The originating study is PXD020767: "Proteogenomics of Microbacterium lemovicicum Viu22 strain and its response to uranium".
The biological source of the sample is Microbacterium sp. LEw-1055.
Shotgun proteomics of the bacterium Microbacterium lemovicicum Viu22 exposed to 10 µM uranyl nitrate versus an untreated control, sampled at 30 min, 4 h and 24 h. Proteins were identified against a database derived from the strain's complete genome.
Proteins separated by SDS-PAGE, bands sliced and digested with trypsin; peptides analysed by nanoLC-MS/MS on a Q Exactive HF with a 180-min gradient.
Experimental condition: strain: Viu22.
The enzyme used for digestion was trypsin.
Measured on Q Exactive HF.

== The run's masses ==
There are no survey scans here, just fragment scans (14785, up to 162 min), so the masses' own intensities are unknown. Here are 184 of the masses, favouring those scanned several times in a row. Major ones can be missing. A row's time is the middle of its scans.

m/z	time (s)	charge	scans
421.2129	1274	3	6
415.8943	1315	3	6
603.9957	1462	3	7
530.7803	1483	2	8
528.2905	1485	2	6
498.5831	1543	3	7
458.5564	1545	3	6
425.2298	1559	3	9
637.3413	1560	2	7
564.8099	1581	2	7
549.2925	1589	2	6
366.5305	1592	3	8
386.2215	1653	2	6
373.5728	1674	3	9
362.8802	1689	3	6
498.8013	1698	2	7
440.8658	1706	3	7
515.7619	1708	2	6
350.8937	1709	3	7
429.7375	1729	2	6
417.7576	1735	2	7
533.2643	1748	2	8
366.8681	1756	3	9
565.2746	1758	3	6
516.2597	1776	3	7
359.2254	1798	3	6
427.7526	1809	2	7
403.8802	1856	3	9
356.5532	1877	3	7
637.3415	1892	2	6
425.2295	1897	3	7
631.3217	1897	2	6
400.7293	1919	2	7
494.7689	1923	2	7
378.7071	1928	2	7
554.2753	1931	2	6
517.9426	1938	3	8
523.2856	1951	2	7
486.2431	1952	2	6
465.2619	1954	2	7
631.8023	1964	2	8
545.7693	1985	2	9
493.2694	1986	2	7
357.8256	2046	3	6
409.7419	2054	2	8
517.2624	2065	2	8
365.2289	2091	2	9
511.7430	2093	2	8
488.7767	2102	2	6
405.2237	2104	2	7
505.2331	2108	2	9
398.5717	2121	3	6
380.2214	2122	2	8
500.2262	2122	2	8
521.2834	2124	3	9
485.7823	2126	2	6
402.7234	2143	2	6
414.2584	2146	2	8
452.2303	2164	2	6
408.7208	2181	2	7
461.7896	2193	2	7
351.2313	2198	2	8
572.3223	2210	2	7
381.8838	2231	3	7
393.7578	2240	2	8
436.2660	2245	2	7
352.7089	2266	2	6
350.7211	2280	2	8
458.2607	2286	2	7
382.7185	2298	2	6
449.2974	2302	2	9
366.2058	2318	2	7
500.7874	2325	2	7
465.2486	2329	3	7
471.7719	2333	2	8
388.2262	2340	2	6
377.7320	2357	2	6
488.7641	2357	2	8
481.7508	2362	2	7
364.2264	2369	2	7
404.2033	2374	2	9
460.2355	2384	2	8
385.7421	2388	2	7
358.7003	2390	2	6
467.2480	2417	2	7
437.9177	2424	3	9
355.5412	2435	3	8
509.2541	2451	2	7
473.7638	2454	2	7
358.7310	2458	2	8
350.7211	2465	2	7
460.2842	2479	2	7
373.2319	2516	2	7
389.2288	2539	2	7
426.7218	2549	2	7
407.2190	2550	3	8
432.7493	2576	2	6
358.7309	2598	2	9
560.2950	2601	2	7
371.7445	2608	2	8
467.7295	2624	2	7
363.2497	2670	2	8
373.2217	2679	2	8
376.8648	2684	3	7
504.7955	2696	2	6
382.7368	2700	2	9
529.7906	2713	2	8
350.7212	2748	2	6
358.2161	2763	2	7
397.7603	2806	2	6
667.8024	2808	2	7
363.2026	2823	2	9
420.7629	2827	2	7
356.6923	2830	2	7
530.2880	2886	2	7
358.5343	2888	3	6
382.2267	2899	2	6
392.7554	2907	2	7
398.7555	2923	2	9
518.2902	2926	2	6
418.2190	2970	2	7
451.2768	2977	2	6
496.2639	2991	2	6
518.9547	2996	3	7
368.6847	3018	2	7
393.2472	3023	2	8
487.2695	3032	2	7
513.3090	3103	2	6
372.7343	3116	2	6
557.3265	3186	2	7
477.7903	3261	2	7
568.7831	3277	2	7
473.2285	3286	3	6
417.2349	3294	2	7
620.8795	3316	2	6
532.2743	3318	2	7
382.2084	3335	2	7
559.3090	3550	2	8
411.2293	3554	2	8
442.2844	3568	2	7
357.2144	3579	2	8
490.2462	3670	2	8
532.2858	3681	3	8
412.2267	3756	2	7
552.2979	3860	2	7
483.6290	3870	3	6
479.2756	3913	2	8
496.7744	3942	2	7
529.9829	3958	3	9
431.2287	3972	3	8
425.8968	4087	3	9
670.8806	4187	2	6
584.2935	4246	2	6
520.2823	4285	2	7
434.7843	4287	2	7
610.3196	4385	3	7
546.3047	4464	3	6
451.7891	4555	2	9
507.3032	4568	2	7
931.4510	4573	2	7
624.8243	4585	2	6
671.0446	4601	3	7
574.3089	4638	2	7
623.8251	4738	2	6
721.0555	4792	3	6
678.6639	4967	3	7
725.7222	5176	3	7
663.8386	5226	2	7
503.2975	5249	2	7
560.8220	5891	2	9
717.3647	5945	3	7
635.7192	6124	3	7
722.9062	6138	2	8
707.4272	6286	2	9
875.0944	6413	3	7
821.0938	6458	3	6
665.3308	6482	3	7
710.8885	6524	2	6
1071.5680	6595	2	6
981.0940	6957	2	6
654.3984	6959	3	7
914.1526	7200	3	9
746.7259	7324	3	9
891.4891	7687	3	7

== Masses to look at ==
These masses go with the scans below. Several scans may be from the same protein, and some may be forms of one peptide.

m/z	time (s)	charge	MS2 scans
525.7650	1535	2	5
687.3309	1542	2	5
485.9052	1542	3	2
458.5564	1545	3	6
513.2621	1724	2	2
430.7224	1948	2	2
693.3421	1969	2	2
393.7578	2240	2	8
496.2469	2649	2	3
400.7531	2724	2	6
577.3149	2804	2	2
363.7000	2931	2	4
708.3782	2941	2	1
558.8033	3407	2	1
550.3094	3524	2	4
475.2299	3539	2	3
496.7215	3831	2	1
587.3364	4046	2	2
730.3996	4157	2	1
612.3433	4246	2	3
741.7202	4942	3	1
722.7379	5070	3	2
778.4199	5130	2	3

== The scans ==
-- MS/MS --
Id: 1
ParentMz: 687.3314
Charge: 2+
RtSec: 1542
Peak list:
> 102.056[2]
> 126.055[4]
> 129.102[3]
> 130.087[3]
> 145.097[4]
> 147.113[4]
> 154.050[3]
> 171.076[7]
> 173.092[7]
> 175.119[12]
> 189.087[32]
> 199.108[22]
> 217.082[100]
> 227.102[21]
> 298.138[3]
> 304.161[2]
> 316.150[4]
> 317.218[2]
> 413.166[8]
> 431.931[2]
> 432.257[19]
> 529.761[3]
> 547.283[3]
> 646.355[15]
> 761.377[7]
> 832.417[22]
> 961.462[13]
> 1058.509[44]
Putative peptide: SEVPEADVDKER (99%)
Assignments: 102.056 is Imm-E, 175.119 is y1, 189.087 is a2, 199.108 is internal PE-CO, 217.082 is b2, 227.102 is internal PE, 298.138 is b3-H2O, 304.161 is y2, 316.150 is b3, 413.166 is internal PEAD, 432.257 is y3, 529.761 is y9++, 547.283 is y4, 646.355 is y5, 761.377 is y6, 832.417 is y7, 961.462 is y8, 1058.509 is y9

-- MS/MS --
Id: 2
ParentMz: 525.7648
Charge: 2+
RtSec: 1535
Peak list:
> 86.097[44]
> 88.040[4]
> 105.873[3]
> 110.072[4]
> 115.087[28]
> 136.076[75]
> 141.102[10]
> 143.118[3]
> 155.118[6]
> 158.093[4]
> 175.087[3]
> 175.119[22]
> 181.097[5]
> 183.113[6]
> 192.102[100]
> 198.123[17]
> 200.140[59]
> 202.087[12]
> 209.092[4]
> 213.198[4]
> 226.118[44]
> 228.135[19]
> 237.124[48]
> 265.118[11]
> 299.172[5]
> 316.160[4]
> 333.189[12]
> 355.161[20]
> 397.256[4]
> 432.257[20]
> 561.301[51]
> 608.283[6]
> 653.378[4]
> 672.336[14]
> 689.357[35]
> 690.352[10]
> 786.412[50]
Putative peptide: YTPQEVSAR (99%)
Assignments: 136.076 is Imm-Y, 158.093 is y1-NH3, 175.119 is y1, 198.123 is internal PQ-CO, 226.118 is internal PQ, 237.124 is a2, 265.118 is b2, 316.160 is y3-NH3, 333.189 is y3, 355.161 is internal PQE, 432.257 is y4, 561.301 is y5, 672.336 is y6-NH3, 689.357 is y6, 786.412 is y7

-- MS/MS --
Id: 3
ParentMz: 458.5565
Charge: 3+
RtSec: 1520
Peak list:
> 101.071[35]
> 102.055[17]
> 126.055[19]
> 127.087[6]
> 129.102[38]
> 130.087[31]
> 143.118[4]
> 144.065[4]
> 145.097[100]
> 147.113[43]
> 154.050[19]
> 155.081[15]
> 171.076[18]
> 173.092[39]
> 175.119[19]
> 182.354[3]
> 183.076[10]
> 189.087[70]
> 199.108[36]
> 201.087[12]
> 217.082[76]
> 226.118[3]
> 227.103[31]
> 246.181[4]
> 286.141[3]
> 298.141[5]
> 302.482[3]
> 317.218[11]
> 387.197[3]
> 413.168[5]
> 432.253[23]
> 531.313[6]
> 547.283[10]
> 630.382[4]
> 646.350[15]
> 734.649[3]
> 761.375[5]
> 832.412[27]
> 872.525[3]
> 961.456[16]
Same neutral mass as scan 1, in a different charge state and at about the same time. The peaks in common include scan 1's b2, y1, y3, y4, y5, y6, y7 and y8.
Putative peptide: SEVPEADVDKER (99%)
Assignments: 102.055 is Imm-E, 175.119 is y1, 189.087 is a2, 217.082 is b2, 286.141 is internal ADV, 298.141 is b3-H2O, 413.168 is internal PEAD, 432.253 is y3, 547.283 is y4, 646.350 is y5, 761.375 is y6, 832.412 is y7, 961.456 is y8

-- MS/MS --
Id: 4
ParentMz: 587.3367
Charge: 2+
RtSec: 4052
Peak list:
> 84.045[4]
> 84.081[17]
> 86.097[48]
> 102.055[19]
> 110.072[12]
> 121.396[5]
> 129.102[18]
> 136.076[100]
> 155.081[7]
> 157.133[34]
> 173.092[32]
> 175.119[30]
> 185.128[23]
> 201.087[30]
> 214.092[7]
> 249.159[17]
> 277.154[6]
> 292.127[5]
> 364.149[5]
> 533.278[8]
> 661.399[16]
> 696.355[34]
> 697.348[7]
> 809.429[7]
Putative peptide: not identified

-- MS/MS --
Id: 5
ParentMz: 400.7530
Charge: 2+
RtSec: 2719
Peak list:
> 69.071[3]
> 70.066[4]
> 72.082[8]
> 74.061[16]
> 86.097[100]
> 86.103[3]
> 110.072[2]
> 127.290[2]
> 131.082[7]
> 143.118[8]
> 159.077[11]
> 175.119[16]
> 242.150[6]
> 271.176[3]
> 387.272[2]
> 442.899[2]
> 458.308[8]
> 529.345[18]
Putative peptide: TGIAAVIR (99%)
Assignments: 72.082 is Imm-V, 74.061 is a1, 86.097 is Imm-L/I, 131.082 is a2, 159.077 is b2, 175.119 is y1, 242.150 is internal GIA, 271.176 is y2-NH3, 387.272 is y3, 458.308 is y4, 529.345 is y5

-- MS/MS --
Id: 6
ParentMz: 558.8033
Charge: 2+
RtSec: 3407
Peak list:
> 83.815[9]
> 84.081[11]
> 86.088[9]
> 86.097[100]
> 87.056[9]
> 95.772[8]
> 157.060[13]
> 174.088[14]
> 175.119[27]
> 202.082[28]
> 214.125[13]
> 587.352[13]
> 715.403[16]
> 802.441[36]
Putative peptide: NSLSGAIEAVR (99%)
Assignments: 86.097 is Imm-L/I, 87.056 is a1, 174.088 is a2, 175.119 is y1, 202.082 is b2, 587.352 is y5, 715.403 is y7, 802.441 is y8

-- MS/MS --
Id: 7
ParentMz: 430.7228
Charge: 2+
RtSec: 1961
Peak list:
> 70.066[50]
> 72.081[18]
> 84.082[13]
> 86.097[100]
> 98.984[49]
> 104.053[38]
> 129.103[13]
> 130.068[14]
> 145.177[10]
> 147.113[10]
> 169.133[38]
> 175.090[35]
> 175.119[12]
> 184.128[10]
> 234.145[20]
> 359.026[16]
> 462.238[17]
Putative peptide: MAPVPMSK (90%)
Assignments: 70.066 is Imm-P, 72.081 is Imm-V, 84.082 is Imm-K-NH3, 104.053 is Imm-M, 129.103 is y1-H2O, 147.113 is y1, 175.090 is a2, 234.145 is y2, 462.238 is y4

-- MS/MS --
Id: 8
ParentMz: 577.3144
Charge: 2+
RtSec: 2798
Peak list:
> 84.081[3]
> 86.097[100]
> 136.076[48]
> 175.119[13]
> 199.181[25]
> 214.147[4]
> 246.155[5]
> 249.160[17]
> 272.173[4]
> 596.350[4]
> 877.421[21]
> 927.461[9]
Putative peptide: LISDEGPAVPR (90%)
Assignments: 86.097 is Imm-L/I, 175.119 is y1, 199.181 is a2, 272.173 is y2, 596.350 is y6, 927.461 is y9

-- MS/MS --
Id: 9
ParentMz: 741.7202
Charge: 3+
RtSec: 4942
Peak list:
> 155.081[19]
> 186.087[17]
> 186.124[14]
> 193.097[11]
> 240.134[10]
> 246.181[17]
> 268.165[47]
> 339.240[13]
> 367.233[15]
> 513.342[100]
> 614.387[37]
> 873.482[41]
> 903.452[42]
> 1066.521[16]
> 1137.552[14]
Putative peptide: KALQEEFGYANVMQTPGLVK (90%)
Assignments: 155.081 is internal PG, 186.087 is internal AN, 246.181 is y2, 268.165 is internal PGL, 367.233 is internal PGLV, 513.342 is y5, 614.387 is y6, 873.482 is y8, 903.452 is b8, 1066.521 is b9, 1137.552 is b10

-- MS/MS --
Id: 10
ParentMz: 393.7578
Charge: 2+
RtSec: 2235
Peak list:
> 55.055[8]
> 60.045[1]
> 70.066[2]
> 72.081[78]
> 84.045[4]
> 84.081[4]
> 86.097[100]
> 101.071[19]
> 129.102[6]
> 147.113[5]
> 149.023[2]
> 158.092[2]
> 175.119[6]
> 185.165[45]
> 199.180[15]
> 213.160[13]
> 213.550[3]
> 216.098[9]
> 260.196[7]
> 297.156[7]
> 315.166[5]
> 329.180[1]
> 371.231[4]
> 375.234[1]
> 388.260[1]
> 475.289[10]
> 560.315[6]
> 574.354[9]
Putative peptide: VLVSQLK (99%)
Assignments: 60.045 is Imm-S, 72.081 is Imm-V, 84.045 is Imm-Q-NH3, 84.081 is Imm-K-NH3, 86.097 is Imm-L/I, 101.071 is Imm-Q, 129.102 is y1-H2O, 147.113 is y1, 185.165 is a2, 213.160 is b2, 216.098 is internal SQ, 260.196 is y2, 297.156 is internal VSQ-H2O, 315.166 is internal VSQ, 329.180 is internal SQL, 371.231 is y3-NH3, 388.260 is y3, 475.289 is y4, 574.354 is y5

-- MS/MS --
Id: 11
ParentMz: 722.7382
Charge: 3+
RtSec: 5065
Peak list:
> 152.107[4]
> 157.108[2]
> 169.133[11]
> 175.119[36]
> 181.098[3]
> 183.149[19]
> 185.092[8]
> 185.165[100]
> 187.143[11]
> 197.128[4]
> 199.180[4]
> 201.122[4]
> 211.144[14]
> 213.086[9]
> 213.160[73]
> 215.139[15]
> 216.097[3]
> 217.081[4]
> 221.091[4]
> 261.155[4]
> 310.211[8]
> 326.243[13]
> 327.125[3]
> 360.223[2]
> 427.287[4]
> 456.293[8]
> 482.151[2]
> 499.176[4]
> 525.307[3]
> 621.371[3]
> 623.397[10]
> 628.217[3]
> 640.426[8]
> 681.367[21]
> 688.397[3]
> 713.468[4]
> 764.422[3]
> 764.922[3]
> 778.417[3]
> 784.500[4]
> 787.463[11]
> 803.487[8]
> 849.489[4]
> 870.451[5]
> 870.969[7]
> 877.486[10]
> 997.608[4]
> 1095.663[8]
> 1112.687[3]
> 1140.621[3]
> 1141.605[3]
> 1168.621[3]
Putative peptide: VILTPDNGDEPIVYPVLRR (99%)
Assignments: 157.108 is y1-H2O, 169.133 is internal PV-CO, 175.119 is y1, 183.149 is internal PI-CO, 185.092 is internal PD-CO, 185.165 is a2, 187.143 is internal LT-CO, 197.128 is internal PV, 211.144 is internal PI, 213.086 is internal PD, 213.160 is b2, 215.139 is internal LT, 310.211 is internal PIV, 326.243 is b3, 427.287 is b4, 499.176 is internal PDNGD, 621.371 is y10++, 623.397 is y5-NH3, 628.217 is internal PDNGDE, 640.426 is y5, 764.422 is y13++, 764.922 is y13++ isotope, 803.487 is y6, 870.451 is y15++, 1095.663 is y9-NH3, 1112.687 is y9
Probably co-isolated: RPVVNDPVYGAPIVSQLVNK/3 at m/z 722.41, with 261.155 is y2, 360.223 is y3, 681.367 is b6, 688.397 is y6, 778.417 is b7, 787.463 is y7, 877.486 is b8, 997.608 is y9

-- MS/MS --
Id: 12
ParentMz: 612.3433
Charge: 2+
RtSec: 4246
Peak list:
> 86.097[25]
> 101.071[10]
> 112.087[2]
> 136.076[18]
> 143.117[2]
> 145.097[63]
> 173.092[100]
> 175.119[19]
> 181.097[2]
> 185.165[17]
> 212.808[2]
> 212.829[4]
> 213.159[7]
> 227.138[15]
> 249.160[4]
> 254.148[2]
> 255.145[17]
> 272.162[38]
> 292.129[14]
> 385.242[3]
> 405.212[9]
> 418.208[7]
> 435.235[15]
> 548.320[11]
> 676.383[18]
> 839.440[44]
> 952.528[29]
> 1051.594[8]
Putative peptide: TAVIYQIYPR (99%)
From: Alpha-amylase (DC432_10575, A0A2T7W8Q8, Microbacterium testaceum)
Assignments: 86.097 is Imm-L/I, 101.071 is Imm-Q, 112.087 is Imm-R-NH3, 136.076 is Imm-Y, 145.097 is a2, 173.092 is b2, 175.119 is y1, 185.165 is internal VI-CO, 213.159 is internal VI, 254.148 is b3-H2O, 255.145 is y2-NH3, 272.162 is b3, 292.129 is internal YQ, 385.242 is b4, 405.212 is internal IYQ, 418.208 is y3-NH3, 435.235 is y3, 548.320 is y4, 676.383 is y5, 839.440 is y6, 1051.594 is y8

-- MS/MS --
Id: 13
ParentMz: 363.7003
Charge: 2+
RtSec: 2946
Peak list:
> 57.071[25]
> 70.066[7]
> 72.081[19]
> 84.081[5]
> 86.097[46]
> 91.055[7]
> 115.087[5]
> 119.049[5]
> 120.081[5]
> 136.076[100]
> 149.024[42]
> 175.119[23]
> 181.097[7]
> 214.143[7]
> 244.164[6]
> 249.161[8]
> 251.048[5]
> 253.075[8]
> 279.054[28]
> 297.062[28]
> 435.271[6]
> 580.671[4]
Putative peptide: not identified

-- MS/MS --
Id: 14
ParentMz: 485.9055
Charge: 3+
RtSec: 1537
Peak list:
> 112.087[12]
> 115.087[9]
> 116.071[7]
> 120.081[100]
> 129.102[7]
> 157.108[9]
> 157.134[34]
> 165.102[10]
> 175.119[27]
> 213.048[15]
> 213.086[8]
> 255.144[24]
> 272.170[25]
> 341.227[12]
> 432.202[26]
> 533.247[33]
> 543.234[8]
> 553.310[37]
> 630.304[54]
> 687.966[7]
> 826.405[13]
Putative peptide: ALRPDASDPTC[+57.0215]PR (99%)
Assignments: 112.087 is Imm-R-NH3, 157.108 is y1-H2O, 157.134 is a2, 175.119 is y1, 213.086 is internal PD, 255.144 is y2-NH3, 272.170 is y2, 341.227 is b3, 432.202 is y3, 533.247 is y4, 553.310 is b5, 630.304 is y5, 826.405 is b8

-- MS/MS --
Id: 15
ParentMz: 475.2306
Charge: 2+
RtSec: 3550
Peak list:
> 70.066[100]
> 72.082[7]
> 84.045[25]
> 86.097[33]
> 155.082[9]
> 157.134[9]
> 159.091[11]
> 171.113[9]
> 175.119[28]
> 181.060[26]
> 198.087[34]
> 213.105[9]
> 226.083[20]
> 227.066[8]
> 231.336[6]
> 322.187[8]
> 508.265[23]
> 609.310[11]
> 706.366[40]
Putative peptide: QDPTWFR (99%)
From: Alpha-amylase (DC432_10575, A0A2T7W8Q8, Microbacterium testaceum)
Assignments: 70.066 is Imm-P, 84.045 is Imm-Q-NH3, 159.091 is Imm-W, 175.119 is y1, 226.083 is b2-H2O, 227.066 is b2-NH3, 322.187 is y2, 508.265 is y3, 609.310 is y4, 706.366 is y5

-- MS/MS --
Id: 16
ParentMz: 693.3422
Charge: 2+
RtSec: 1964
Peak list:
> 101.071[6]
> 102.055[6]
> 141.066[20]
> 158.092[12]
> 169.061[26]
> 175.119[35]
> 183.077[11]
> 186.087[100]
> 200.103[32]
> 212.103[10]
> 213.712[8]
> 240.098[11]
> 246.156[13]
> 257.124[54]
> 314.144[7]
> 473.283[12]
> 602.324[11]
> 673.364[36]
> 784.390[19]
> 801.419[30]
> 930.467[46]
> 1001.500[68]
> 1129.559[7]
Putative peptide: ANAQAEQAENLAR (99%)
Assignments: 101.071 is Imm-Q, 102.055 is Imm-E, 158.092 is a2, 169.061 is b2-NH3, 175.119 is y1, 186.087 is b2, 200.103 is internal AQ, 240.098 is b3-NH3, 246.156 is y2, 257.124 is b3, 314.144 is internal NAQ, 473.283 is y4, 602.324 is y5, 673.364 is y6, 784.390 is y7-NH3, 801.419 is y7, 930.467 is y8, 1001.500 is y9, 1129.559 is y10

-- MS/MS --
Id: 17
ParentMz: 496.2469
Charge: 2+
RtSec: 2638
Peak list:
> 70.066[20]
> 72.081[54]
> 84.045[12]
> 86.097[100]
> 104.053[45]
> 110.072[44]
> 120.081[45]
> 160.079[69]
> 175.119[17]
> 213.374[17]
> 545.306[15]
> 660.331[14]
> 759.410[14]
Putative peptide: MTVDLEQR (99%)
Assignments: 72.081 is Imm-V, 84.045 is Imm-E-H2O, 86.097 is Imm-L/I, 104.053 is Imm-M, 175.119 is y1, 545.306 is y4, 660.331 is y5, 759.410 is y6

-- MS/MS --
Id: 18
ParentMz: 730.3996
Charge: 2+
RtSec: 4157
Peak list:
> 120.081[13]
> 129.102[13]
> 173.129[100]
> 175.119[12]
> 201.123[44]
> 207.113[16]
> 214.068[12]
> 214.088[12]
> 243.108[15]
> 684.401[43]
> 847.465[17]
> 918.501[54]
Putative peptide: TVAGNVAYPLEVAR (90%)
Assignments: 173.129 is a2, 175.119 is y1, 201.123 is b2, 243.108 is internal AGN, 684.401 is y6, 847.465 is y7, 918.501 is y8

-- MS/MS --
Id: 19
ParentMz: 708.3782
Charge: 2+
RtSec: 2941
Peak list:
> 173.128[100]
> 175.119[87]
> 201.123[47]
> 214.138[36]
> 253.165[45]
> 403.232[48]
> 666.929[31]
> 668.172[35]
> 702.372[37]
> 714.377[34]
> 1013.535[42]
Putative peptide: LRETVDALDVER (90%)
Assignments: 173.128 is internal TV-CO, 175.119 is y1, 201.123 is internal TV, 253.165 is b2-NH3, 403.232 is y3, 702.372 is y6, 714.377 is b6, 1013.535 is b9

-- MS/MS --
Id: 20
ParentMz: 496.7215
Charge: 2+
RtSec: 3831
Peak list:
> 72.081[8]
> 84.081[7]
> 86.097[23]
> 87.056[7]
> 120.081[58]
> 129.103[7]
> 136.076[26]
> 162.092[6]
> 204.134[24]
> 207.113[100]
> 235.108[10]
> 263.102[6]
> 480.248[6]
Putative peptide: SFYDFEGK (90%)
Assignments: 84.081 is Imm-K-NH3, 120.081 is Imm-F, 129.103 is y1-H2O, 136.076 is Imm-Y, 204.134 is y2, 207.113 is a2, 235.108 is b2, 263.102 is internal DF, 480.248 is y4

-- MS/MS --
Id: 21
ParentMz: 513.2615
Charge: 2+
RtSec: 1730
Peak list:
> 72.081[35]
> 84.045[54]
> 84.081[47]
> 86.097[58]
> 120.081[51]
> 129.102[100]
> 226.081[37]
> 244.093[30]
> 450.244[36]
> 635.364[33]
Putative peptide: ENFGKGFAR (90%)
From: Large ribosomal subunit protein bL25 (rplY, A0A2T7WIL0, Microbacterium testaceum)
Assignments: 84.045 is Imm-E-H2O, 84.081 is Imm-K-NH3, 120.081 is Imm-F, 226.081 is b2-H2O, 244.093 is b2, 450.244 is y4, 635.364 is y6

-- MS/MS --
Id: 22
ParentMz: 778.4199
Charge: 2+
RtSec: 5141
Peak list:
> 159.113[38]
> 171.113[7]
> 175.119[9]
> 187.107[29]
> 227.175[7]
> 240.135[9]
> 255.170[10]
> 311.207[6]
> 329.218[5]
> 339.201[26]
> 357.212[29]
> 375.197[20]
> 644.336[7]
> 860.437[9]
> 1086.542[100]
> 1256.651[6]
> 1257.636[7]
Putative peptide: SVIGLPEGTVLDAER (99%)
Assignments: 159.113 is a2, 171.113 is internal IG, 175.119 is y1, 187.107 is b2, 329.218 is a4, 339.201 is b4-H2O, 357.212 is b4, 375.197 is y3, 860.437 is y8, 1086.542 is y10, 1256.651 is y12

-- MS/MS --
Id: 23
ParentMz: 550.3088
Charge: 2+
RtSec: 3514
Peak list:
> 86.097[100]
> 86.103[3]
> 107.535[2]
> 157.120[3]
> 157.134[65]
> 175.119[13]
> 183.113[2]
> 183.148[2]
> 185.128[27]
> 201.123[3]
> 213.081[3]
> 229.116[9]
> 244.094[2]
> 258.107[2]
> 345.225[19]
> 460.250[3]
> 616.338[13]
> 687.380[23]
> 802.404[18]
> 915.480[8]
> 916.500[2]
Putative peptide: AIIDAGVDVAR (90%) / ALIDAGVDVAR (10%)
Mass alone cannot separate the I and L versions.
From: Pyruvate kinase (pyk, A0A2T7WHM2, Microbacterium testaceum)
Assignments (top candidate): 86.097 is Imm-L/I, 157.134 is a2, 175.119 is y1, 185.128 is b2, 201.123 is internal ID-CO, 229.116 is internal ID, 244.094 is internal DAG, 345.225 is y3, 460.250 is y4, 616.338 is y6, 687.380 is y7, 802.404 is y8, 915.480 is y9

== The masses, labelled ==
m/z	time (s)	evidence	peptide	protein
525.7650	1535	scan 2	YTPQEVSAR	-
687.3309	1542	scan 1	SEVPEADVDKER	-
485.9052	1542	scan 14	ALRPDASDPTC[+57.0215]PR	-
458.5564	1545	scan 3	SEVPEADVDKER	-
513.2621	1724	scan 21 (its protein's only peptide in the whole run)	ENFGKGFAR	rplY (rests on one peptide)
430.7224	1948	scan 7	MAPVPMSK	-
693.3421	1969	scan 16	ANAQAEQAENLAR	-
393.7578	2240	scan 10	VLVSQLK	-
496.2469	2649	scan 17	MTVDLEQR	-
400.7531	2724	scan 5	TGIAAVIR	-
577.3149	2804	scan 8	LISDEGPAVPR	-
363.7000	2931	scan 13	unlabelled	-
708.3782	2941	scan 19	LRETVDALDVER	-
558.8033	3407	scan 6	NSLSGAIEAVR	-
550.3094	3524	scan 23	AIIDAGVDVAR	pyk
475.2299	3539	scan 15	QDPTWFR	Alpha-amylase (A0A2T7W8Q8)
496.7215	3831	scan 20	SFYDFEGK	-
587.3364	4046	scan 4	unlabelled	-
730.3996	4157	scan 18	TVAGNVAYPLEVAR	-
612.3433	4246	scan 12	TAVIYQIYPR	Alpha-amylase (A0A2T7W8Q8)
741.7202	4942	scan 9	KALQEEFGYANVMQTPGLVK	-
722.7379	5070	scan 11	VILTPDNGDEPIVYPVLRR	-
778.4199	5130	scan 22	SVIGLPEGTVLDAER	-

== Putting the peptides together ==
- Scans 12 and 15: 2 peptides of Alpha-amylase (DC432_10575, A0A2T7W8Q8, Microbacterium testaceum). These scans cover residues 23-32 and 418-424 of its 559 residues.